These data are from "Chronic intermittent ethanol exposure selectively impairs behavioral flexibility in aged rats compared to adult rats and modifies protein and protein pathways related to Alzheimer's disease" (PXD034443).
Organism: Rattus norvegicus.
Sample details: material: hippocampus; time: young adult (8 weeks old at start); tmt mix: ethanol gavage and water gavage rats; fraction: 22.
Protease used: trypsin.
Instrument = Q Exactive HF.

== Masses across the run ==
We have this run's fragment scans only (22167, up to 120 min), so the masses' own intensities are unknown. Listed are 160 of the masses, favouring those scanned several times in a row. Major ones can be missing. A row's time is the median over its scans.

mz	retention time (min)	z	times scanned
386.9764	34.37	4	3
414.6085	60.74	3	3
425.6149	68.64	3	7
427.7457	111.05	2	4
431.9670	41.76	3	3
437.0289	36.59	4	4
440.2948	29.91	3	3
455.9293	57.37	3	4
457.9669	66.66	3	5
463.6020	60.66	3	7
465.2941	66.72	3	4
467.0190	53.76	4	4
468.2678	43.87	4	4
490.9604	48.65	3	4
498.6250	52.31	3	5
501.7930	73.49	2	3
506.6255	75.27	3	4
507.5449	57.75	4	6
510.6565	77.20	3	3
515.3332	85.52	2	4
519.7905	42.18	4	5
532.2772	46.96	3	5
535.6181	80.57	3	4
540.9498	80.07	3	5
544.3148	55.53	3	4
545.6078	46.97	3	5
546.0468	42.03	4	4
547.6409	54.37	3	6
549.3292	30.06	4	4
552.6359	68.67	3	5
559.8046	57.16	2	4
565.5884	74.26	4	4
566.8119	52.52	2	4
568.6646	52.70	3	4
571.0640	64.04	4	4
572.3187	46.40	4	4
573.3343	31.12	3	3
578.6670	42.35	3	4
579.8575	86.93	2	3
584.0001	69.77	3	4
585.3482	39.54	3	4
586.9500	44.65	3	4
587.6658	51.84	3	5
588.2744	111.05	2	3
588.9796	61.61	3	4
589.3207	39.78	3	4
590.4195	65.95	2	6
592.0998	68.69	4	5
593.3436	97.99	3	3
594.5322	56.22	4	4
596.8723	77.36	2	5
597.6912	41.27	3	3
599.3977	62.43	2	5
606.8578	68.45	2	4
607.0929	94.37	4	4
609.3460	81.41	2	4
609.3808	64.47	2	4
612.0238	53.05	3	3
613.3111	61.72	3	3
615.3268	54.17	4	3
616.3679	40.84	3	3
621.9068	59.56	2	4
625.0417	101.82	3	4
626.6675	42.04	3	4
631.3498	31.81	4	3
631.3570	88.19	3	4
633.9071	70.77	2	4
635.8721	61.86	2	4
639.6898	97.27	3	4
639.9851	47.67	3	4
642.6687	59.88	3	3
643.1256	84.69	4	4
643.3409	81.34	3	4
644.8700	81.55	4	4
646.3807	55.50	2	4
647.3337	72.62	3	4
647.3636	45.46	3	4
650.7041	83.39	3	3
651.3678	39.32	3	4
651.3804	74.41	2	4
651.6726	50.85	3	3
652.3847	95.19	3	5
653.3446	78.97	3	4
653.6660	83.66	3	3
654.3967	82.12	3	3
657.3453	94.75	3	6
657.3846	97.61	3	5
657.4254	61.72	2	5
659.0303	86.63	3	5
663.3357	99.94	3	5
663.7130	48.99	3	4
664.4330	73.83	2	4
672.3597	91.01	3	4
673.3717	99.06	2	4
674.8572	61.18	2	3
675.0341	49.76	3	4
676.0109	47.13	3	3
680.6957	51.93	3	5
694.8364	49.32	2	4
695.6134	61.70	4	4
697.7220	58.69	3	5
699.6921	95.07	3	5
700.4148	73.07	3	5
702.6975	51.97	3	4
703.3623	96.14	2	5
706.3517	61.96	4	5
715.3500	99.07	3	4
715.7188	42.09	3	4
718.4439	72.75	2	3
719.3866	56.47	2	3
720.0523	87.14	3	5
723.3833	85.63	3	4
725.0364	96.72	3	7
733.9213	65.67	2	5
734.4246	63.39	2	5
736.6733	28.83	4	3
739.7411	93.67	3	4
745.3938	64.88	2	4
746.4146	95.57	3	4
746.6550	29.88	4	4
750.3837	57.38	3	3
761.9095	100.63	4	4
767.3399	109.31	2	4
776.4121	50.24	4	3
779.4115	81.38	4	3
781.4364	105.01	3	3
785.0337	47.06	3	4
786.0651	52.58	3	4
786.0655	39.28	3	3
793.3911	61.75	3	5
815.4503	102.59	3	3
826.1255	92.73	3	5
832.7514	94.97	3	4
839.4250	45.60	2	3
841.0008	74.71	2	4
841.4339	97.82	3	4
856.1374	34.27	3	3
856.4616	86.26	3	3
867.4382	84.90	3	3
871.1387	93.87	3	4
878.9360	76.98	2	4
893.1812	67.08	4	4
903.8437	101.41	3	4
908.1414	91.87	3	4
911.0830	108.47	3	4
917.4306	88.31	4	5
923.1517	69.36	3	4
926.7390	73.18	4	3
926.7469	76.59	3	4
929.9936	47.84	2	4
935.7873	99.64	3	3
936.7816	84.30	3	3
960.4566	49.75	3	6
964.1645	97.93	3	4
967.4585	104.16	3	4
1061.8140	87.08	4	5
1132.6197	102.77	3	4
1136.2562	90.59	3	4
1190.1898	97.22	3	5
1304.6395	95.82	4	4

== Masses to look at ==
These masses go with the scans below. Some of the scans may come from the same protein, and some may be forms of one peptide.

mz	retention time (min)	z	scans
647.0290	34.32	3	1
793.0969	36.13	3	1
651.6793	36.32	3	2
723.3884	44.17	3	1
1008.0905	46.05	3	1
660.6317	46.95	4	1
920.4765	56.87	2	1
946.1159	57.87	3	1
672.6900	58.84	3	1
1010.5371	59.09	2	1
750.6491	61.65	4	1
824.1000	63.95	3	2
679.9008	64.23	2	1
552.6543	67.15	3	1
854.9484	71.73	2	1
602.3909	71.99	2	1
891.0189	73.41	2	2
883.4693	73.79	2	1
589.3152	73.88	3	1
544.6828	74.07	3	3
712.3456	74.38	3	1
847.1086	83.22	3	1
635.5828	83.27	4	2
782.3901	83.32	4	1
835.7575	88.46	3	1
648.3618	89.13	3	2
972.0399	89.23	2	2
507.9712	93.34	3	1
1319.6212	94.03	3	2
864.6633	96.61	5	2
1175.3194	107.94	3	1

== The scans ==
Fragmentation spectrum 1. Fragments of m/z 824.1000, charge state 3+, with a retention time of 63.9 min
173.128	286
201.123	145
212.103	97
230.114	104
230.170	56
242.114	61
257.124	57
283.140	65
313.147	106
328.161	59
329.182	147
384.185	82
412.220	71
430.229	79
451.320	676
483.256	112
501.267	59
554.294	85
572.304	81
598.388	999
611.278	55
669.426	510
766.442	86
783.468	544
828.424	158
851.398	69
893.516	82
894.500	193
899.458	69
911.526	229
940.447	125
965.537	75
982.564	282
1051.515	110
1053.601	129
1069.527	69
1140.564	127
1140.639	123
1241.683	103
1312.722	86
Peak annotations:
451.32	y1 +K(+304.21)
598.39	y2 +F
669.43	y3 +A
783.47	y4 +N
911.53	y5 +Q
982.56	y6 +A
1053.60	y7 +A
1140.64	y8 +S
1241.68	y9 +T
1312.72	y10 +A
201.12	b2 +TV
329.18	b3 +Q
430.23	b4 +T
501.27	b5 +A
572.30	b6 +A
828.42	b9 +ANA
899.46	b10 +A
766.44	y4-NH3
894.50	y5-NH3
965.54	y6-NH3
412.22	b4-H2O
483.26	b5-H2O
554.29	b6-H2O
1069.53	b12-H2O
1140.56	b13-H2O
173.13	a2
212.10	int(QT-H2O)
230.11	int(QT)
257.12	int(AAN)
328.16	int(AAAN)
Candidate sequences:
1. TVQTAAANAASTAATSAAQNAFK(+304.21)	99%
Protein: Secretory carrier-associated membrane protein 1 (Scamp1, P56603)

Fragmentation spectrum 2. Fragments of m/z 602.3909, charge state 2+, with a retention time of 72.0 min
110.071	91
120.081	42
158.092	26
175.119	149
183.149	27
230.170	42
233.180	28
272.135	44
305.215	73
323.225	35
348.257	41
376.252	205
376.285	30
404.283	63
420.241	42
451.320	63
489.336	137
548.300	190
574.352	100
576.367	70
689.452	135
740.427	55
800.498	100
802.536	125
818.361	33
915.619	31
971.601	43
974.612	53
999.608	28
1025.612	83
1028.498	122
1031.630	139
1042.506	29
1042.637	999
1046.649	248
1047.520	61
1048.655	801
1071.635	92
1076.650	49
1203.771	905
Peak annotations:
175.12	y1 +R
800.50	y7
404.28	b1 +(+304.21)-V
576.37	b3 +AT
689.45	b4 +L
802.54	b5 +L
915.62	b6 +L
158.09	y1-NH3
272.14	y2-NH3
376.29	a1
1203.77	precursor
305.22	cleaved tag
Candidate sequences:
1. (+304.21)-VATLLLNR	85%
2. another sequence or form	15%
Protein: Ankyrin 2 (Ank2, A0A0G2KAS9)

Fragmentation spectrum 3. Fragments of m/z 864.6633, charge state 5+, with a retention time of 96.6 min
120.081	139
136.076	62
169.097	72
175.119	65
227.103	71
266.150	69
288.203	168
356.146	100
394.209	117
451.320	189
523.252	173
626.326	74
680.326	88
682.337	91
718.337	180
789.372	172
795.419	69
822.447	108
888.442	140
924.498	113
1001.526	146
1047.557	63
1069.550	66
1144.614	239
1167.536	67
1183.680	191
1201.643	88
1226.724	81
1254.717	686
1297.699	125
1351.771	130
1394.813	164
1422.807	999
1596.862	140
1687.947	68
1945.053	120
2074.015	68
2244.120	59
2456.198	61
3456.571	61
Peak annotations:
175.12	y1 +R
288.20	y2 +I
718.34	y6
789.37	y7 +A
888.44	y8 +V
1001.53	y9 +L
1201.64	y11 +SI
1596.86	y15
1183.68	b7
1254.72	b8 +A
1351.77	b9 +P
1422.81	b10 +A
1687.95	b13 +PPA
1945.05	b15 +QE
1226.72	a8
1394.81	a10
169.10	int(AP)
227.10	int(PE)
266.15	int(PAP)
356.15	int(PEE)
394.21	int(PPAQ)
523.25	int(PPAQE)
120.08	immonium F
Candidate sequences:
1. (+304.21)-RVEFVTFAPAPPAQEVPEEPVGAPAVQSILVAGEEDIR	90%
Protein: Transmembrane protein 132A (Tmem132a, G3V963)

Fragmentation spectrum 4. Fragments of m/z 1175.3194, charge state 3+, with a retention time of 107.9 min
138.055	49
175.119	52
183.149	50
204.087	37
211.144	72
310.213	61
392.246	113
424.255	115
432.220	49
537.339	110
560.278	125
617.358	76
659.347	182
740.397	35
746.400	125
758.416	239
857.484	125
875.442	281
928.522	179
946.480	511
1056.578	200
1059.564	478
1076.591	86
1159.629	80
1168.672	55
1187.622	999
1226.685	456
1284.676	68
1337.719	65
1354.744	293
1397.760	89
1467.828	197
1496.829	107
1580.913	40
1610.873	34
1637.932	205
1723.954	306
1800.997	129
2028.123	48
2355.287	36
Peak annotations:
175.12	y1 +R
432.22	y3 +QE
560.28	y4 +Q
659.35	y5 +V
758.42	y6 +V
857.48	y7 +V
928.52	y8 +A
1056.58	y9 +Q
1226.69	y11 +GL
1354.74	y12 +Q
1467.83	y13 +L
1580.91	y14 +L
1637.93	y15 +G
1801.00	y16 +Y
2028.12	y18 +NL
392.25	b1 +(+304.21)-S
617.36	b3 +PQ
746.40	b4 +E
875.44	b5 +E
946.48	b6 +A
1059.56	b7 +L
1187.62	b8 +Q
1284.68	b9 +P
1397.76	b10 +L
1496.83	b11 +V
1610.87	b12 +N
1723.95	b13 +L
2355.29	b19
1337.72	y12-NH3
1159.63	a8
183.15	int(PL-CO)
211.14	int(PL)
310.21	int(PLV)
424.26	int(PLVN)
537.34	int(PLVNL)
Candidate sequences:
1. (+304.21)-SPQEEALQPLVNLYGLLQGLQAVVVQQER	99%
Protein: Rho guanine nucleotide exchange factor 2 (Arhgef2, Q5FVC2)

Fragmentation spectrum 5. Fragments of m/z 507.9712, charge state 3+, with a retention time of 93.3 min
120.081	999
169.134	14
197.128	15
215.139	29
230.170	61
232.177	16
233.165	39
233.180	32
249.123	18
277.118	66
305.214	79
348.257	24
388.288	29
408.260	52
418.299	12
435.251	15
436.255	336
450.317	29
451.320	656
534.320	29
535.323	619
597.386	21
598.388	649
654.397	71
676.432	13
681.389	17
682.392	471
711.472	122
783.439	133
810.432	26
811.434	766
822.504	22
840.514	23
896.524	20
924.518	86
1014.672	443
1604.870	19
Peak annotations:
451.32	y1 +K(+304.21)
598.39	y2 +F
711.47	y3 +L
840.51	y4 +E
436.26	b1 +(+304.21)-M
535.32	b2 +V
682.39	b3 +F
811.43	b4 +E
924.52	b5 +L
822.50	y4-H2O
408.26	a1
654.40	a3
783.44	a4
896.52	a5
249.12	int(FE-CO)
277.12	int(FE)
120.08	immonium F
305.21	cleaved tag
Candidate sequences:
1. (+304.21)-MVFELFK(+304.21)	99%
Protein: [Pyruvate dehydrogenase (acetyl-transferring)] kinase isozyme 1, mitochondrial (Pdk1, Q63065)

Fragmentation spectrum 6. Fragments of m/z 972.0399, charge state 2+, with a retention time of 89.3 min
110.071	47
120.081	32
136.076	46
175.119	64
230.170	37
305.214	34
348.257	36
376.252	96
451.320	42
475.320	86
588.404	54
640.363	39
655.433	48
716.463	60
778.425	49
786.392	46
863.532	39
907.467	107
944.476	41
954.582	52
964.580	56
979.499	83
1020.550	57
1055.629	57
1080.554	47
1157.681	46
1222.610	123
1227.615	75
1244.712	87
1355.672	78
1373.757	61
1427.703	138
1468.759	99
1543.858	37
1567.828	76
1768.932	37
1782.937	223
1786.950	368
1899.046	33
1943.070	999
Peak annotations:
175.12	y1 +R
979.50	y8
1080.55	y9 +T
1227.62	y10 +F
1355.67	y11 +Q
1468.76	y12 +L
1567.83	y13 +V
376.25	b1 +(+304.21)-A
475.32	b2 +V
588.40	b3 +L
716.46	b4 +Q
863.53	b5 +F
964.58	b6 +T
348.26	a1
1943.07	precursor
120.08	immonium F
136.08	immonium Y
305.21	cleaved tag
Candidate sequences:
1. (+304.21)-AVLQFTPASWTYVR	99%
Protein: Phosphatidylserine synthase 1 (Ptdss1, Q5PQL5)

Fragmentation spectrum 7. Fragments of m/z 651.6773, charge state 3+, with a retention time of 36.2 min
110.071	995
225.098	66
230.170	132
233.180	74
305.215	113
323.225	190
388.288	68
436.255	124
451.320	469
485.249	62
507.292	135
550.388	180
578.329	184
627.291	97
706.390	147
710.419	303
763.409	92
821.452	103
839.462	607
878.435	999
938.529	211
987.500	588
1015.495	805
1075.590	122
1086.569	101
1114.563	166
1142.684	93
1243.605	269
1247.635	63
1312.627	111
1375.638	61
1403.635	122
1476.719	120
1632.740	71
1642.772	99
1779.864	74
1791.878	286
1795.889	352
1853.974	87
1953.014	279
Peak annotations:
451.32	y1 +K(+304.21)
550.39	y2 +V
710.42	y3 +C(+57.02)
839.46	y4 +E
938.53	y5 +V
1075.59	y6 +H
1247.64	y8 +GD
436.26	b1 +(+304.21)-M
507.29	b2 +A
578.33	b3 +A
706.39	b4 +Q
763.41	b5 +G
878.44	b6 +D
1015.50	b7 +H
1114.56	b8 +V
1243.61	b9 +E
1403.64	b10 +C(+57.02)
821.45	y4-H2O
987.50	a7
1086.57	a8
1375.64	a10
1953.01	precursor
110.07	immonium H
305.22	cleaved tag
Candidate sequences:
1. (+304.21)-MAAQGDHVEC(+57.02)VK(+304.21)	99%
Protein: Ankyrin 2 (Ank2, A0A0G2KAS9)

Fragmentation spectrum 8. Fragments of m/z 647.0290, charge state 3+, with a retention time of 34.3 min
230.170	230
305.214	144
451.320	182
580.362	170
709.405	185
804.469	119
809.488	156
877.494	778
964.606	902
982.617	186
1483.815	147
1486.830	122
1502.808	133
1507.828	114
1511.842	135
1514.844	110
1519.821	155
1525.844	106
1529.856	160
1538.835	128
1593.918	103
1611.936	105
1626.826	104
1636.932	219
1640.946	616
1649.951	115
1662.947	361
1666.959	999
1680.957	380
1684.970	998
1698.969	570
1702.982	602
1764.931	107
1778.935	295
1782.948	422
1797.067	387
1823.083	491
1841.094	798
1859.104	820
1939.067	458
Peak annotations:
451.32	y1 +K(+304.21)
580.36	y2 +E
709.41	y3 +E
877.49	y5 +PA
964.61	b4-H3PO4
1939.07	precursor
305.21	cleaved tag
Candidate sequences:
1. (+304.21)-GK(+304.21)TS(+79.97)PAEEK(+304.21)	90%
Protein: Ankyrin 2 (Ank2, A0A0G2KAS9)

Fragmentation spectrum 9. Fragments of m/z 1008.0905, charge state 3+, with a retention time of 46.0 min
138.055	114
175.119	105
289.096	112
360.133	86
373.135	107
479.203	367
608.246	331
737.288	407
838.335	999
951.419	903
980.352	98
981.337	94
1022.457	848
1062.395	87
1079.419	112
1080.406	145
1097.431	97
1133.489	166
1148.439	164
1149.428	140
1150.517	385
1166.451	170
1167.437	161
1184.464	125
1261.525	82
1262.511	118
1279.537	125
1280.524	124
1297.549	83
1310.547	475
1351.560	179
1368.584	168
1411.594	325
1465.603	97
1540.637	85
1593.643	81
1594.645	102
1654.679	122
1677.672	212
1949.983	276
Peak annotations:
175.12	y1 +R
479.20	y4 +GSC(+57.02)
608.25	y5 +E
737.29	y6 +E
838.34	y7 +T
951.42	y8 +L
1022.46	y9 +A
1150.52	y10 +Q
1310.55	y11 +C(+57.02)
1411.59	y12 +T
1540.64	y13 +E
1654.68	y14 +N
373.14	b3 +QED
1097.43	b10
1184.46	b11 +S
1297.55	b12 +L
1368.58	b13 +A
1133.49	y10-NH3
980.35	b9-H2O
981.34	b9-NH3
1079.42	b10-H2O
1080.41	b10-NH3
1166.45	b11-H2O
1167.44	b11-NH3
1279.54	b12-H2O
1280.52	b12-NH3
1351.56	b13-NH3
1465.60	b14-NH3
1594.65	b15-NH3
289.10	int(C(+57.02)Q)
360.13	int(C(+57.02)QA)
Candidate sequences:
1. QEDC(+57.02)PGSHSVSLANETC(+57.02)QALTEEGSC(+57.02)R	99%
Protein: Ankyrin 2 (Ank2, A0A0G2KAS9)

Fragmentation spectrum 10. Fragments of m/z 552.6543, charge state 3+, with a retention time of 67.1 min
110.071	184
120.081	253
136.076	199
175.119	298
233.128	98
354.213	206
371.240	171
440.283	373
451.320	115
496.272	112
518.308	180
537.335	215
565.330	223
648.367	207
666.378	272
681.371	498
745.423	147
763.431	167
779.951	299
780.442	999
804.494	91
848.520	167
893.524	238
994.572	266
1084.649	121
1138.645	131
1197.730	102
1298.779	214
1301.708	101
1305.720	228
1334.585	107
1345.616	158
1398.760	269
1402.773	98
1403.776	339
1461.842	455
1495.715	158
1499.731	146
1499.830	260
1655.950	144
Peak annotations:
175.12	y1 +R
371.24	y3 +PV
518.31	y4 +F
681.37	y5 +Y
780.44	y6 +V
893.52	y7 +I
994.57	y8 +T
763.43	b4
1138.65	b7 +IVY
354.21	y3-NH3
745.42	b4-H2O
1655.95	precursor
120.08	immonium F
136.08	immonium Y
Candidate sequences:
1. (+304.21)-PPYTIVYFPVR	98%
Protein: Glutathione S-transferase P (Gstp1, P04906)

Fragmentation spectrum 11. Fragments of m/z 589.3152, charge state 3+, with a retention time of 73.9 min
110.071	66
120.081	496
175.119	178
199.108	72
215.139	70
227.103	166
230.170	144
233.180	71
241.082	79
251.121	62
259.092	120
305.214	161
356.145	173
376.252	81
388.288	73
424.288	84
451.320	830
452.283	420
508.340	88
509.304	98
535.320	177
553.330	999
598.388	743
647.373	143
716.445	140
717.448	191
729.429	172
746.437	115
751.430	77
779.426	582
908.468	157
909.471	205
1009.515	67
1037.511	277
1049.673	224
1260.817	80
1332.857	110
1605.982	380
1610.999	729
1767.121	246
Peak annotations:
451.32	y1 +K(+304.21)
598.39	y2 +F
729.43	y3 +M
452.28	b1 +(+304.21)-F
553.33	b2 +T
779.43	b4 +PE
908.47	b5 +E
1037.51	b6 +E
535.32	b2-H2O
424.29	a1
751.43	a4
1009.52	a6
199.11	int(TP)
227.10	int(PE)
241.08	int(EE-H2O)
259.09	int(EE)
356.15	int(PEE)
120.08	immonium F
305.21	cleaved tag
Candidate sequences:
1. (+304.21)-FTPEEEMFK(+304.21)	99%
Protein: Ankyrin 2 (Ank2, A0A0G2KAS9)

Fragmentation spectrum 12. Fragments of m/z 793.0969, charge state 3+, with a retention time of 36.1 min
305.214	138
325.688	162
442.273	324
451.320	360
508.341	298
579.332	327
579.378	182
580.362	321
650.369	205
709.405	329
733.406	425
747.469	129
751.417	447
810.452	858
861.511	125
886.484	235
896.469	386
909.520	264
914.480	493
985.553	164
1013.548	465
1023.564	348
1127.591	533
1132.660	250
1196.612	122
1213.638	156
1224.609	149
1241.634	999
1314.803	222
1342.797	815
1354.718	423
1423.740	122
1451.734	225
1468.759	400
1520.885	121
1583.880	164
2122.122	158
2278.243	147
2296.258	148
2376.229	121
Peak annotations:
451.32	y1 +K(+304.21)
580.36	y2 +E
709.41	y3 +E
810.45	y4 +T
909.52	y5 +V
1023.56	y6 +N
442.27	b1 +(+304.21)-H
579.33	b2 +H
650.37	b3 +A
325.69	b3^2
751.42	b4 +T
914.48	b5 +Y
1013.55	b6 +V
1127.59	b7 +N
1241.63	b8 +N
1354.72	b9 +L
1468.76	b10 +N
733.41	b4-H2O
896.47	b5-H2O
1224.61	b8-NH3
1451.73	b10-NH3
886.48	a5
985.55	a6
1213.64	a8
305.21	cleaved tag
Candidate sequences:
1. (+304.21)-HHATYVNNLNVTEEK(+304.21)	99%
Protein: Superoxide dismutase [Mn], mitochondrial (Sod2, P07895)

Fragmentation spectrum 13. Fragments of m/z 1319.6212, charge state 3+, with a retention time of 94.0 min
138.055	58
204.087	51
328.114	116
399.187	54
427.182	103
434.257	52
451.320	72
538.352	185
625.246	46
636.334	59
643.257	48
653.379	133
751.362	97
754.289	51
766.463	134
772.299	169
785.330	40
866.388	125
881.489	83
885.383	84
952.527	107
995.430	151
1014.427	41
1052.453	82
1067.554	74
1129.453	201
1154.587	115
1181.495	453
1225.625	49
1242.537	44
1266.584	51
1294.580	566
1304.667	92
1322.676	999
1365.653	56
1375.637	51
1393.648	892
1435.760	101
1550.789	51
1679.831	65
Peak annotations:
451.32	y1 +K(+304.21)
538.35	y2 +S
653.38	y3 +D
766.46	y4 +L
881.49	y5 +D
952.53	y6 +A
1067.55	y7 +D
1154.59	y8 +S
1225.63	y9 +A
1322.68	y10 +P
1435.76	y11 +L
1550.79	y12 +D
1679.83	y13 +E
434.26	b1 +(+304.21)-E
636.33	b3 +AM
751.36	b4 +D
866.39	b5 +D
995.43	b6 +E
1052.45	b7 +G
1181.50	b8 +E
1294.58	b9 +L
1393.65	b10 +V
1304.67	y10-H2O
1375.64	b10-H2O
1266.58	a9
1365.65	a10
328.11	int(PDD)
427.18	int(VPDD)
643.26	int(PDDVSE)
Candidate sequences:
1. (+304.21)-EAMDDEGELVPDDVSEEIEDLPASDADLDSK(+304.21)	99%
Protein: Ankyrin 2 (Ank2, A0A0G2KAS9)

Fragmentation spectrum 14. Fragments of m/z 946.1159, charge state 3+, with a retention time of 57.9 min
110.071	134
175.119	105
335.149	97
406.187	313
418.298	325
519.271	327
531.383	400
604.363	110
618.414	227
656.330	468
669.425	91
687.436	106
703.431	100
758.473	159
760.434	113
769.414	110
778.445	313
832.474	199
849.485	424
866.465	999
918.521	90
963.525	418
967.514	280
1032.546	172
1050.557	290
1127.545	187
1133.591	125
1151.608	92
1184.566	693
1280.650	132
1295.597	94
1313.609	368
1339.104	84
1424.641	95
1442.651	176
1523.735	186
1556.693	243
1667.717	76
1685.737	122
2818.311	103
Peak annotations:
175.12	y1 +R
335.15	y2 +C(+57.02)
406.19	y3 +A
519.27	y4 +L
656.33	y5 +H
769.41	y6 +L
866.47	y7 +P
967.51	y8 +T
1127.55	y9 +C(+57.02)
1184.57	y10 +G
1313.61	y11 +E
1442.65	y12 +E
1556.69	y13 +N
1685.74	y14 +E
418.30	b1 +(+304.21)-I
531.38	b2 +I
618.41	b3 +S
778.45	b4 +C(+57.02)
849.49	b5 +A
963.53	b6 +N
1050.56	b7 +S
1151.61	b8 +T
1280.65	b9 +E
1523.74	b11 +NE
1295.60	y11-H2O
1424.64	y12-H2O
1667.72	y14-H2O
760.43	b4-H2O
1032.55	b7-H2O
1133.59	b8-H2O
110.07	immonium H
Candidate sequences:
1. (+304.21)-IISC(+57.02)ANSTENEEGC(+57.02)TPLHLAC(+57.02)R	99%
Protein: 85/88 kDa calcium-independent phospholipase A2 (Pla2g6, P97570)

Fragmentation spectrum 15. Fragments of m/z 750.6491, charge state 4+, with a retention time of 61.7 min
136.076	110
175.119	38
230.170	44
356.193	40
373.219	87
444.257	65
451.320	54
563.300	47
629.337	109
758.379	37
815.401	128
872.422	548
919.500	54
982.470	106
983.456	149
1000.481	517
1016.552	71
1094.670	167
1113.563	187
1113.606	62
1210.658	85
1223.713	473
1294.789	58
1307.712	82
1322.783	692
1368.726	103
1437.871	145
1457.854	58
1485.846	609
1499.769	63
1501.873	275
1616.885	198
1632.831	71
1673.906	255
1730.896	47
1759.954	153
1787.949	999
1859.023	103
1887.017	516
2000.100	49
Peak annotations:
175.12	y1 +R
373.22	y3 +PT
444.26	y4 +A
629.34	y6 +GQ
758.38	y7 +E
815.40	y8 +G
872.42	y9 +G
1000.48	y10 +Q
1113.56	y11 +I
563.30	b2 +(+304.21)-EE
1094.67	b4 +VK(+304.21)
1223.71	b5 +E
1322.78	b6 +V
1485.85	b7 +Y
1616.89	b8 +M
1673.91	b9 +G
1787.95	b10 +N
1887.02	b11 +V
2000.10	b12 +I
356.19	y3-NH3
982.47	y10-H2O
983.46	y10-NH3
1294.79	a6
1457.85	a7
1759.95	a10
1859.02	a11
136.08	immonium Y
Candidate sequences:
1. (+304.21)-EEVK(+304.21)EVYMGNVIQGGEGQAPTR	99%
Protein: Acetyl-CoA acetyltransferase, mitochondrial (Acat1, P17764)

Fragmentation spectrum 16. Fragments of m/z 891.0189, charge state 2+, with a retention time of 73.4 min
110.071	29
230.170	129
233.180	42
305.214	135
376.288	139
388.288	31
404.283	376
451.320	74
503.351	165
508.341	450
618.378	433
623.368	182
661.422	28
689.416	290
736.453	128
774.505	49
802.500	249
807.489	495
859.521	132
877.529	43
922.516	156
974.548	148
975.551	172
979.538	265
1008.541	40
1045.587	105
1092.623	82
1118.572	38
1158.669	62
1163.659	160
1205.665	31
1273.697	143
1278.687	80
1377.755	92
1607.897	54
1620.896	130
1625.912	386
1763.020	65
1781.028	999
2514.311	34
Peak annotations:
451.32	y1 +K(+304.21)
807.49	y4 +ENL
922.52	y5 +D
1278.69	y8 +ENI
1377.76	y9 +V
404.28	b1 +(+304.21)-V
503.35	b2 +V
859.52	b5 +ENI
974.55	b6 +D
661.42	y3-NH3
376.29	a1
1781.03	precursor
305.21	cleaved tag
975.55	b6 isotope
Candidate sequences:
1. (+304.21)-VVENIDENLK(+304.21)	60%
2. (+304.21)-VVENDIENLK(+304.21)	5%
3. another sequence or form	35%
The peaks leave doubt about the order of one residue pair.

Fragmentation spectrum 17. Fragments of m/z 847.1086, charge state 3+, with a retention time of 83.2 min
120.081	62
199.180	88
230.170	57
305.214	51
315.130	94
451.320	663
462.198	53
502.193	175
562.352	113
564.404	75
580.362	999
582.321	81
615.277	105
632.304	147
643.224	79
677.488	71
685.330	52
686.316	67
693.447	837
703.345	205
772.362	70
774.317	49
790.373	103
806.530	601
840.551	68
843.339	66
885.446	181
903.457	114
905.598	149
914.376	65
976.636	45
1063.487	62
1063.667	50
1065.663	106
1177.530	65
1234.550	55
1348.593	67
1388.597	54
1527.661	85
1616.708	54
Peak annotations:
451.32	y1 +K(+304.21)
580.36	y2 +E
693.45	y3 +I
806.53	y4 +L
905.60	y5 +V
976.64	y6 +A
1063.67	y7 +S
315.13	b3 +QGE
462.20	b4 +F
632.30	b6 +GL
703.35	b7 +A
790.37	b8 +S
903.46	b9 +I
1063.49	b10 +C(+57.02)
1177.53	b11 +N
1234.55	b12 +G
1348.59	b14 +GG
562.35	y2-H2O
502.19	b5-NH3
615.28	b6-NH3
685.33	b7-H2O
686.32	b7-NH3
772.36	b8-H2O
885.45	b9-H2O
1388.60	b15-NH3
1616.71	b18-H2O
120.08	immonium F
305.21	cleaved tag
Candidate sequences:
1. QGEFGLASIC(+57.02)NGGGGASAVLIEK(+304.21)	99%
Protein: Acetyl-CoA acetyltransferase, mitochondrial (Acat1, P17764)

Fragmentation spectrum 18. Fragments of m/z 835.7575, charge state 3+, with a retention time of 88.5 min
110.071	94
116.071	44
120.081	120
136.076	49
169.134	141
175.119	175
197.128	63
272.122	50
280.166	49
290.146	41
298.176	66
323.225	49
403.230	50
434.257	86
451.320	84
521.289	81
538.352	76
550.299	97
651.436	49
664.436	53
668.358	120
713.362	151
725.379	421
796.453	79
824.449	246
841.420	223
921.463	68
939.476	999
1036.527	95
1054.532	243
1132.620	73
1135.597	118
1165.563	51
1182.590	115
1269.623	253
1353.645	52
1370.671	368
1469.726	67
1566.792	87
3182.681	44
Peak annotations:
175.12	y1 +R
290.15	y2 +D
403.23	y3 +L
550.30	y4 +F
713.36	y5 +Y
841.42	y6 +Q
1054.53	y8 +NV
1182.59	y9 +Q
1269.62	y10 +S
1370.67	y11 +T
1469.73	y12 +V
1566.79	y13 +P
434.26	b1 +(+304.21)-E
521.29	b2 +S
668.36	b3 +F
725.38	b4 +G
824.45	b5 +V
939.48	b6 +D
1036.53	b7 +P
1135.60	b8 +V
1165.56	y9-NH3
1353.65	y11-NH3
921.46	b6-H2O
796.45	a5
169.13	int(PV-CO)
197.13	int(PV)
280.17	int(PVT-H2O)
298.18	int(PVT)
120.08	immonium F
136.08	immonium Y
Candidate sequences:
1. (+304.21)-ESFGVDPVTSQNVQYFLDR	99%
Protein: [Pyruvate dehydrogenase (acetyl-transferring)] kinase isozyme 1, mitochondrial (Pdk1, Q63065)

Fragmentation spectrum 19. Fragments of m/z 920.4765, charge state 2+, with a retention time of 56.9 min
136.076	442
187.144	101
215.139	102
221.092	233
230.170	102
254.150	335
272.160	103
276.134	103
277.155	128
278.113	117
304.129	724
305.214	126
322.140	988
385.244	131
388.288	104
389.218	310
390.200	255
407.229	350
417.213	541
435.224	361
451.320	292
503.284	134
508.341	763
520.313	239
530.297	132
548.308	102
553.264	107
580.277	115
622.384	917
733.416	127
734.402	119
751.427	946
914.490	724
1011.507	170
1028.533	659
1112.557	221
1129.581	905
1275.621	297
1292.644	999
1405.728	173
Peak annotations:
451.32	y1 +K(+304.21)
508.34	y2 +G
622.38	y3 +N
751.43	y4 +E
914.49	y5 +Y
1028.53	y6 +N
1129.58	y7 +T
1292.64	y8 +Y
1405.73	y9 +I
221.09	b2 +YG
322.14	b3 +T
435.22	b4 +L
548.31	b5 +I
733.42	y4-H2O
734.40	y4-NH3
1011.51	y6-NH3
1112.56	y7-NH3
1275.62	y8-NH3
304.13	b3-H2O
417.21	b4-H2O
530.30	b5-H2O
407.23	a4
520.31	a5
187.14	int(TL-CO)
215.14	int(TL)
254.15	int(GTL-H2O)
272.16	int(GTL)
277.16	int(IY)
278.11	int(NY)
385.24	int(GTLI)
136.08	immonium Y
305.21	cleaved tag
Candidate sequences:
1. YGTLIYTNYENGK(+304.21)	99%
Protein: Glutathione S-transferase P (Gstp1, P04906)

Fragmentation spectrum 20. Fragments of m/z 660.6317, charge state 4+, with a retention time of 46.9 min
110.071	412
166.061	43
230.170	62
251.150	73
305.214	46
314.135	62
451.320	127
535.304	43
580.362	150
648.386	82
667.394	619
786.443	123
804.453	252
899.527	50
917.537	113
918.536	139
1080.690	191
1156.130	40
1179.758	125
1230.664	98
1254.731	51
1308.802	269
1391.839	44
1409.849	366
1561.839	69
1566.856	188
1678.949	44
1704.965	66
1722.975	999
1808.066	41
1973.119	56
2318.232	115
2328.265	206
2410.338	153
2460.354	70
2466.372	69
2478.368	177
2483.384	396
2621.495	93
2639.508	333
Peak annotations:
451.32	y1 +K(+304.21)
580.36	y2 +E
667.39	y3 +S
804.45	y4 +H
917.54	y5 +I
1230.66	y8 +PTD
535.30	b2 +(+304.21)-ET
648.39	b3 +I
1080.69	b4 +K(+304.21)
1179.76	b5 +V
1308.80	b6 +E
1409.85	b7 +T
1722.98	b10 +PTD
918.54	b11^2 +I
1973.12	b12 +H
786.44	y4-H2O
899.53	y5-H2O
1391.84	b7-H2O
1704.97	b10-H2O
2639.51	precursor
251.15	int(IH)
314.14	int(PTD)
110.07	immonium H
305.21	cleaved tag
Candidate sequences:
1. (+304.21)-ETIK(+304.21)VETPTDIHSEK(+304.21)	99%
Protein: Ankyrin 2 (Ank2, A0A0G2KAS9)

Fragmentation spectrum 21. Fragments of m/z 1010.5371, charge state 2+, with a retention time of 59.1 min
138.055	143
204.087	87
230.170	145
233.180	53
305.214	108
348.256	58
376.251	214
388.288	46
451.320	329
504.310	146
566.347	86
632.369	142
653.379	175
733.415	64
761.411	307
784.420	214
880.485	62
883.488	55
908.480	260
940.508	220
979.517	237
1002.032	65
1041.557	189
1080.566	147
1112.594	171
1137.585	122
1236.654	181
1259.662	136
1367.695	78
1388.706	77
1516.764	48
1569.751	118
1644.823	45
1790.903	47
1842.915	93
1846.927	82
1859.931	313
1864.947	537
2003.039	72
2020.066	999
Peak annotations:
451.32	y1 +K(+304.21)
566.35	y2 +N(+0.98)
653.38	y3 +S
784.42	y4 +M
883.49	y5 +V
940.51	y6 +G
1041.56	y7 +T
1112.59	y8 +A
1259.66	y9 +F
1388.71	y10 +E
1516.76	y11 +Q
1644.82	y12 +Q
376.25	b1 +(+304.21)-A
504.31	b2 +Q
632.37	b3 +Q
761.41	b4 +E
908.48	b5 +F
979.52	b6 +A
1080.57	b7 +T
1137.59	b8 +G
1236.65	b9 +V
1367.70	b10 +M
1569.75	b12 +SN(+0.98)
348.26	a1
733.42	a4
880.49	a5
1002.03	precursor-NH3^2
2020.07	precursor
305.21	cleaved tag
Candidate sequences:
1. (+304.21)-AQQEFATGVMSN(+0.98)K(+304.21)	99%
Protein: Secretory carrier-associated membrane protein 1 (Scamp1, P56603)

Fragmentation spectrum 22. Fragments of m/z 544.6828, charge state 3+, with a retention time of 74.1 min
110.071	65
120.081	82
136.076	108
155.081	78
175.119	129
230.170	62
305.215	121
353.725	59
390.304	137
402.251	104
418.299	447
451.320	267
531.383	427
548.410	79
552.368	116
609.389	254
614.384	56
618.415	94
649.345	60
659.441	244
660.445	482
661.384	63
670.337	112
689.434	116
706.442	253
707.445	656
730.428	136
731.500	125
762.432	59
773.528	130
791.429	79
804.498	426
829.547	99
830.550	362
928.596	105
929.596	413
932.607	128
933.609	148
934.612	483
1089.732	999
Peak annotations:
451.32	y1 +K(+304.21)
552.37	y2 +T
609.39	y3 +G
706.44	y4 +P
353.73	y4^2
402.25	y5^2 +P
418.30	b1 +(+304.21)-I
531.38	b2 +L
659.44	b3 +Q
829.55	b5 +LG
390.30	a1
305.22	cleaved tag
Candidate sequences:
1. (+304.21)-ILQLGPPGTK(+304.21)	99%
Protein: Ankyrin 2 (Ank2, A0A0G2KAS9)

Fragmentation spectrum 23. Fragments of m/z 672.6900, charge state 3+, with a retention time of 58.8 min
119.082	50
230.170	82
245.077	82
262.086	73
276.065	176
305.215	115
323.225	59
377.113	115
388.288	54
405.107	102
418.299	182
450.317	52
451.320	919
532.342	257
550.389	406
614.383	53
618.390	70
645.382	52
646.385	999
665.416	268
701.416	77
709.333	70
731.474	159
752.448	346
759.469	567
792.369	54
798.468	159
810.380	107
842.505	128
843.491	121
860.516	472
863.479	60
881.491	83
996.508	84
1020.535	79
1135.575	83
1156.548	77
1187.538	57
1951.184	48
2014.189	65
Peak annotations:
451.32	y1 +K(+304.21)
550.39	y2 +V
665.42	y3 +D
752.45	y4 +S
881.49	y5 +E
996.51	y6 +D
1156.55	y7 +C(+57.02)
418.30	b1 +(+304.21)-L
532.34	b2 +N
646.39	b3 +N
759.47	b4 +L
860.52	b5 +T
1135.58	b7 +C(+57.02)D
863.48	y5-H2O
842.51	b5-H2O
843.49	b5-NH3
618.39	a3
731.47	a4
245.08	int(DE)
262.09	int(TC(+57.02))
276.07	int(C(+57.02)D)
377.11	int(TC(+57.02)D)
405.11	int(C(+57.02)DE)
305.22	cleaved tag
Candidate sequences:
1. (+304.21)-LNNLTC(+57.02)DESDVK(+304.21)	99%
Protein: Elongator complex protein 4 (Elp4, F1M086)

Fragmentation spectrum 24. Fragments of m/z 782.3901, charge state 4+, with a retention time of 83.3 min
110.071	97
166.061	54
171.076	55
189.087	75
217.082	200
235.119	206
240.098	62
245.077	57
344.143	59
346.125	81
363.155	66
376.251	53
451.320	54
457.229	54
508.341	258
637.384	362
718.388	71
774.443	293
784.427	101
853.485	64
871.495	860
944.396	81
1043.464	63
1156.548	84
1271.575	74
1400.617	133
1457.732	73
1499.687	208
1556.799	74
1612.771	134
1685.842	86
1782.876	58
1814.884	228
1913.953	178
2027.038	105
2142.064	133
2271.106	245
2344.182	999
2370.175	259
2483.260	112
Peak annotations:
451.32	y1 +K(+304.21)
508.34	y2 +G
637.38	y3 +E
774.44	y4 +H
871.50	y5 +P
1457.73	y10
1556.80	y11 +V
1685.84	y12 +E
1814.88	y13 +E
1913.95	y14 +V
2027.04	y15 +L
2142.06	y16 +D
2271.11	y17 +E
2370.18	y18 +V
2483.26	y19 +I
217.08	b2 +TD
346.13	b3 +E
853.49	y5-H2O
189.09	a2
235.12	int(PH)
245.08	int(DE)
344.14	int(VED)
457.23	int(IVED)
110.07	immonium H
Candidate sequences:
1. TDEQGLIVEDLVEEVGREEDPHEGK(+304.21)	99%
Protein: Ras GTPase-activating protein 1 (Rasa1, P50904)

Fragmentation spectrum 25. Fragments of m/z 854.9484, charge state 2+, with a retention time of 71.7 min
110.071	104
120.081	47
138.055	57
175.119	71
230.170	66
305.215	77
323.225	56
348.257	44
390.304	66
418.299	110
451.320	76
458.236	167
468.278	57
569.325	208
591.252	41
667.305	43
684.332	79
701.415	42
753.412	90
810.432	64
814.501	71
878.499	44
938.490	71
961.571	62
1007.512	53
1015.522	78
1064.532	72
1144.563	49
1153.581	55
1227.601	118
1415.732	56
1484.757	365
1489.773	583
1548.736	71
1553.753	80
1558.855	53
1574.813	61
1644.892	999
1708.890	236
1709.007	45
Peak annotations:
175.12	y1 +R
458.24	y4 +GPE
684.33	y6 +PE
1015.52	y9 +ALF
1144.56	y10 +E
418.30	b1 +(+304.21)-L
878.50	b5
667.31	y6-NH3
1227.60	y11-CH4SO
701.42	b4-CH4SO
814.50	b5-CH4SO
961.57	b6-CH4SO
390.30	a1
1708.89	precursor
120.08	immonium F
305.22	cleaved tag
Candidate sequences:
1. (+304.21)-LM(+15.99)EALFPEGPER	99%
Protein: Rho guanine nucleotide exchange factor 2 (Arhgef2, Q5FVC2)

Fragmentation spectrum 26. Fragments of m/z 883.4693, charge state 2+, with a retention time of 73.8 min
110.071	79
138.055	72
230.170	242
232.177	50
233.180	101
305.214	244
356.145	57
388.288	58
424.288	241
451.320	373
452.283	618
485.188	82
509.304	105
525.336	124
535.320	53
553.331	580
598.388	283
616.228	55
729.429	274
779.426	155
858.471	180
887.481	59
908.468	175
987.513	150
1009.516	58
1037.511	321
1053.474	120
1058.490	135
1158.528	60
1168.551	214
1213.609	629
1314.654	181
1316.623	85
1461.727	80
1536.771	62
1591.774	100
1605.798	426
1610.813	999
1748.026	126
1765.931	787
Same neutral mass as scan 11, at another charge and at about the same time. The peaks in common include that scan's b1, b2, b4, b5, b6, y1, y2 and y3.
Peak annotations:
451.32	y1 +K(+304.21)
598.39	y2 +F
729.43	y3 +M
858.47	y4 +E
987.51	y5 +E
1213.61	y7 +PE
1314.65	y8 +T
452.28	b1 +(+304.21)-F
553.33	b2 +T
779.43	b4 +PE
908.47	b5 +E
1037.51	b6 +E
1168.55	b7 +M
535.32	b2-H2O
424.29	a1
525.34	a2
1009.52	a6
1765.93	precursor
356.15	int(PEE)
485.19	int(PEEE)
616.23	int(PEEEM)
305.21	cleaved tag
Candidate sequences:
1. (+304.21)-FTPEEEMFK(+304.21)	99%
Protein: Ankyrin 2 (Ank2, A0A0G2KAS9)

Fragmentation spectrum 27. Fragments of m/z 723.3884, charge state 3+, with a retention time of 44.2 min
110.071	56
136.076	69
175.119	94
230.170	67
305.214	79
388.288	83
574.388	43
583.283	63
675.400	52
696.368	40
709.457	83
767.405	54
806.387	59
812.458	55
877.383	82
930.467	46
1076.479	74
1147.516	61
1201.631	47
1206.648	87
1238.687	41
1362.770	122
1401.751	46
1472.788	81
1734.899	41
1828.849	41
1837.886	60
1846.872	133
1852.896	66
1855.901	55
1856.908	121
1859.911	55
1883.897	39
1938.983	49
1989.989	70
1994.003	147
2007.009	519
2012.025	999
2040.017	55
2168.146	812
Peak annotations:
175.12	y1 +R
583.28	y5
696.37	y6 +I
767.41	y7 +A
930.47	y8 +Y
1362.77	y9 +K(+304.21)
1734.90	y12 +EQD
806.39	b4
1238.69	b5 +K(+304.21)
1401.75	b6 +Y
1472.79	b7 +A
2168.15	precursor
136.08	immonium Y
305.21	cleaved tag
Candidate sequences:
1. (+304.21)-EEQDK(+304.21)YAIGSYTR	99%
Protein: Acetyl-CoA acetyltransferase, mitochondrial (Acat1, P17764)

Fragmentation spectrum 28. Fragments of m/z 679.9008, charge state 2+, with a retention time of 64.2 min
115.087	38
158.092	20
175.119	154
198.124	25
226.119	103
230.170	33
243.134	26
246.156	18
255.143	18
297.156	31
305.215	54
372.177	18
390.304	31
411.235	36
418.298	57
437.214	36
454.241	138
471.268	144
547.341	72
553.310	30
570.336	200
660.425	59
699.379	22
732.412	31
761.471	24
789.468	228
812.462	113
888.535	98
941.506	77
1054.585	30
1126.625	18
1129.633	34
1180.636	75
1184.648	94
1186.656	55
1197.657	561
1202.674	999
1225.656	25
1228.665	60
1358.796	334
Peak annotations:
175.12	y1 +R
246.16	y2 +A
471.27	y4 +PQ
570.34	y5 +V
699.38	y6 +E
812.46	y7 +L
941.51	y8 +E
418.30	b1 +(+304.21)-L
547.34	b2 +E
660.43	b3 +L
789.47	b4 +E
888.54	b5 +V
158.09	y1-NH3
454.24	y4-NH3
553.31	y5-NH3
390.30	a1
761.47	a4
1358.80	precursor
297.16	int(PQA)
372.18	int(ELE)
305.22	cleaved tag
Candidate sequences:
1. (+304.21)-LELEVPQAR	99%
Protein: Plakophilin 4 (Pkp4, F1M2K6)

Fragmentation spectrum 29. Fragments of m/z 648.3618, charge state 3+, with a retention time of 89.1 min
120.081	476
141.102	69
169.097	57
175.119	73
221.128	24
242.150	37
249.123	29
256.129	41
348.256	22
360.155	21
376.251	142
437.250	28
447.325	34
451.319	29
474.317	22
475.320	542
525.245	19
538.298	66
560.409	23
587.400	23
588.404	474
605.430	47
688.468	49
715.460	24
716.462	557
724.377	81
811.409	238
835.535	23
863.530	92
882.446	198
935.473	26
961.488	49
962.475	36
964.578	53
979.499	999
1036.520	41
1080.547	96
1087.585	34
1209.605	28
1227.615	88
Same neutral mass as scan 6, in a different charge state and at about the same time. Shared peaks include that scan's b3, b4, b5, b6, y1, y8, y9 and y10.
Peak annotations:
175.12	y1 +R
437.25	y3 +YV
538.30	y4 +T
724.38	y5 +W
811.41	y6 +S
882.45	y7 +A
979.50	y8 +P
1080.55	y9 +T
1227.62	y10 +F
376.25	b1 +(+304.21)-A
475.32	b2 +V
588.40	b3 +L
716.46	b4 +Q
863.53	b5 +F
964.58	b6 +T
961.49	y8-H2O
962.48	y8-NH3
1209.61	y10-H2O
348.26	a1
447.33	a2
560.41	a3
688.47	a4
835.54	a5
141.10	int(PA-CO)
169.10	int(PA)
221.13	int(FT-CO)
242.15	int(LQ)
249.12	int(FT)
256.13	int(PAS)
120.08	immonium F
Candidate sequences:
1. (+304.21)-AVLQFTPASWTYVR	99%
Protein: Phosphatidylserine synthase 1 (Ptdss1, Q5PQL5)

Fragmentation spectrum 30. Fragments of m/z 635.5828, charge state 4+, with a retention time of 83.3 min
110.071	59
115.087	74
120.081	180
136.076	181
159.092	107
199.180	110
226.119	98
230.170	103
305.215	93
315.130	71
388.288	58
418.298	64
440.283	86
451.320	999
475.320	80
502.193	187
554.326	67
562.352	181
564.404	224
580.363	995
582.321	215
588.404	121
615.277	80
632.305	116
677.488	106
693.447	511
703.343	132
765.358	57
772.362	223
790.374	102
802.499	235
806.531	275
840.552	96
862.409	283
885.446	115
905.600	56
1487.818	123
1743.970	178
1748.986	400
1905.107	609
The same neutral mass as scan 17, in a different charge state and at about the same time. The peaks in common include scan 17's b6, b7, b8, y1, y2, y3, y4 and y5.
Peak annotations:
451.32	y1 +K(+304.21)
580.36	y2 +E
693.45	y3 +I
806.53	y4 +L
905.60	y5 +V
315.13	b3 +QGE
632.31	b6 +FGL
703.34	b7 +A
790.37	b8 +S
562.35	y2-H2O
502.19	b5-NH3
615.28	b6-NH3
772.36	b8-H2O
885.45	b9-H2O
120.08	immonium F
305.22	cleaved tag
Candidate sequences:
1. QGEFGLASIC(+57.02)NGGGGASAVLIEK(+304.21)	90%
Protein: Acetyl-CoA acetyltransferase, mitochondrial (Acat1, P17764)

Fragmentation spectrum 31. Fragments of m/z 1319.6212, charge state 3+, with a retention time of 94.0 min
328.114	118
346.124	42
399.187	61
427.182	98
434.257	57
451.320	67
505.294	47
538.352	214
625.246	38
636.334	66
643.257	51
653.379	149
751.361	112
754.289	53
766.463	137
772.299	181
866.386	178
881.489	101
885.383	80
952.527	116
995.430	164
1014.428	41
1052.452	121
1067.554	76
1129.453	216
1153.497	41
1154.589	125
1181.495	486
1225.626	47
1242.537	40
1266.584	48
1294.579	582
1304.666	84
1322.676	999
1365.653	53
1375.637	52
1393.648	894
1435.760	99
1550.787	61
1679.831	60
The same precursor as scan 13 and at about the same time. Recurring here: scan 13's y6, y7, y8, y9, y10, y11, y12 and y13.
Peak annotations:
451.32	y1 +K(+304.21)
538.35	y2 +S
653.38	y3 +D
766.46	y4 +L
881.49	y5 +D
952.53	y6 +A
1067.55	y7 +D
1154.59	y8 +S
1225.63	y9 +A
1322.68	y10 +P
1435.76	y11 +L
1550.79	y12 +D
1679.83	y13 +E
434.26	b1 +(+304.21)-E
505.29	b2 +A
636.33	b3 +M
751.36	b4 +D
866.39	b5 +D
995.43	b6 +E
1052.45	b7 +G
1181.50	b8 +E
1294.58	b9 +L
1393.65	b10 +V
1304.67	y10-H2O
1375.64	b10-H2O
1153.50	a8
1266.58	a9
1365.65	a10
328.11	int(PDD)
346.12	int(SEE)
427.18	int(VPDD)
643.26	int(PDDVSE)
Candidate sequences:
1. (+304.21)-EAMDDEGELVPDDVSEEIEDLPASDADLDSK(+304.21)	99%
Protein: Ankyrin 2 (Ank2, A0A0G2KAS9)

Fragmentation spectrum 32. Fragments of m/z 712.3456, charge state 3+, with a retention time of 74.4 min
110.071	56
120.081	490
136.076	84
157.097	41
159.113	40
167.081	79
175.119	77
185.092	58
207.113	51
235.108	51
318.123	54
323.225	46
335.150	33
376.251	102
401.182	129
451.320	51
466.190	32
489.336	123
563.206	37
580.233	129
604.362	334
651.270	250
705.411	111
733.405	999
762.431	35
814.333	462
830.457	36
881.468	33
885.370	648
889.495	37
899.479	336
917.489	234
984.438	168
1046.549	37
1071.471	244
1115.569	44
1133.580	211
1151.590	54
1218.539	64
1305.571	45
Peak annotations:
175.12	y1 +R
335.15	y2 +C(+57.02)
466.19	y3 +M
580.23	y4 +N
651.27	y5 +A
814.33	y6 +Y
885.37	y7 +A
984.44	y8 +V
1071.47	y9 +S
1218.54	y10 +F
1305.57	y11 +S
376.25	b1 +(+304.21)-A
489.34	b2 +I
604.36	b3 +D
733.41	b4 +E
830.46	b5 +P
917.49	b6 +S
1151.59	b8 +FS
318.12	y2-NH3
563.21	y4-NH3
899.48	b6-H2O
1046.55	b7-H2O
1133.58	b8-H2O
705.41	a4
889.50	a6
157.10	int(PS-CO)
167.08	int(PS-H2O)
185.09	int(PS)
207.11	int(SF-CO)
235.11	int(SF)
120.08	immonium F
136.08	immonium Y
Candidate sequences:
1. (+304.21)-AIDEPSFSVAYANMC(+57.02)R	99%
Protein: Eukaryotic translation initiation factor 4 gamma, 3 (Eif4g3, A0A8I6A378)

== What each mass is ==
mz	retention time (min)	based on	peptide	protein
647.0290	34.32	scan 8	(+304.21)-GK(+304.21)TS(+79.97)PAEEK(+304.21)	Ank2
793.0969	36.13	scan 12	(+304.21)-HHATYVNNLNVTEEK(+304.21)	Sod2
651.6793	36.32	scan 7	(+304.21)-MAAQGDHVEC(+57.02)VK(+304.21)	Ank2
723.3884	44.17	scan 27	(+304.21)-EEQDK(+304.21)YAIGSYTR	Acat1
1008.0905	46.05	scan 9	QEDC(+57.02)PGSHSVSLANETC(+57.02)QALTEEGSC(+57.02)R	Ank2
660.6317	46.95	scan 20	(+304.21)-ETIK(+304.21)VETPTDIHSEK(+304.21)	Ank2
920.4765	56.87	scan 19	YGTLIYTNYENGK(+304.21)	Gstp1
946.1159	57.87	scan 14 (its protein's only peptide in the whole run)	(+304.21)-IISC(+57.02)ANSTENEEGC(+57.02)TPLHLAC(+57.02)R	Pla2g6 (rests on one peptide)
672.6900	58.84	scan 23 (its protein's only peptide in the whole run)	(+304.21)-LNNLTC(+57.02)DESDVK(+304.21)	Elp4 (rests on one peptide)
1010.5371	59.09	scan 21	(+304.21)-AQQEFATGVMSN(+0.98)K(+304.21)	Scamp1
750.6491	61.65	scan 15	(+304.21)-EEVK(+304.21)EVYMGNVIQGGEGQAPTR	Acat1
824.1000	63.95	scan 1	TVQTAAANAASTAATSAAQNAFK(+304.21)	Scamp1
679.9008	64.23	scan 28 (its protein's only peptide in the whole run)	(+304.21)-LELEVPQAR	Pkp4 (rests on one peptide)
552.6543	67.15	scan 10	(+304.21)-PPYTIVYFPVR	Gstp1
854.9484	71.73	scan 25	(+304.21)-LM(+15.99)EALFPEGPER	Arhgef2
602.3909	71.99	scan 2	(+304.21)-VATLLLNR	Ank2
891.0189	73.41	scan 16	(+304.21)-VVENIDENLK(+304.21) (uncertain)	-
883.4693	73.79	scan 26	(+304.21)-FTPEEEMFK(+304.21)	Ank2
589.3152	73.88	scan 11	(+304.21)-FTPEEEMFK(+304.21)	Ank2
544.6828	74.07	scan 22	(+304.21)-ILQLGPPGTK(+304.21)	Ank2
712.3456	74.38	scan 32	(+304.21)-AIDEPSFSVAYANMC(+57.02)R	Eif4g3
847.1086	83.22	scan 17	QGEFGLASIC(+57.02)NGGGGASAVLIEK(+304.21)	Acat1
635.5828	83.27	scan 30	QGEFGLASIC(+57.02)NGGGGASAVLIEK(+304.21)	Acat1
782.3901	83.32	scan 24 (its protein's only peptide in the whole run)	TDEQGLIVEDLVEEVGREEDPHEGK(+304.21)	Rasa1 (rests on one peptide)
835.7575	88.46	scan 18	(+304.21)-ESFGVDPVTSQNVQYFLDR	Pdk1
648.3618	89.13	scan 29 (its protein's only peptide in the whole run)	(+304.21)-AVLQFTPASWTYVR	Ptdss1 (rests on one peptide)
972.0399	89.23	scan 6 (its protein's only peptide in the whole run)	(+304.21)-AVLQFTPASWTYVR	Ptdss1 (rests on one peptide)
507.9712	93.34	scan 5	(+304.21)-MVFELFK(+304.21)	Pdk1
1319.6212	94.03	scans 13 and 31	(+304.21)-EAMDDEGELVPDDVSEEIEDLPASDADLDSK(+304.21)	Ank2
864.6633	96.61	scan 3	(+304.21)-RVEFVTFAPAPPAQEVPEEPVGAPAVQSILVAGEEDIR	Tmem132a
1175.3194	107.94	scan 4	(+304.21)-SPQEEALQPLVNLYGLLQGLQAVVVQQER	Arhgef2

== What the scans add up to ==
- Scans 1 and 21: 2 peptides of Secretory carrier-associated membrane protein 1 (Scamp1, P56603). These scans cover residues 299-334 of its 338 residues.
- Scans 2, 7, 8, 9, 11, 13, 20, 22, 26 and 31: 8 peptides of Ankyrin 2 (Ank2, A0A0G2KAS9). These scans cover residues 263-270, 353-364, 1078-1087, 1694-1702, 2280-2294, 2336-2362, 2594-2602 and 3184-3214 of its 4013 residues.
- Scans 4 and 25: 2 peptides of Rho guanine nucleotide exchange factor 2 (Arhgef2, Q5FVC2). These scans cover residues 732-772 of its 985 residues.
- Scans 5 and 18: 2 peptides of [Pyruvate dehydrogenase (acetyl-transferring)] kinase isozyme 1, mitochondrial (Pdk1, Q63065). These scans cover residues 165-183 and 274-280 of its 434 residues.
- Scans 10 and 19: 2 peptides of Glutathione S-transferase P (Gstp1, P04906). These scans cover residues 2-12 and 104-116 of its 210 residues.
- Scans 15, 17, 27 and 30: 3 peptides of Acetyl-CoA acetyltransferase, mitochondrial (Acat1, P17764). These scans cover residues 81-102, 206-218 and 401-423 of its 424 residues.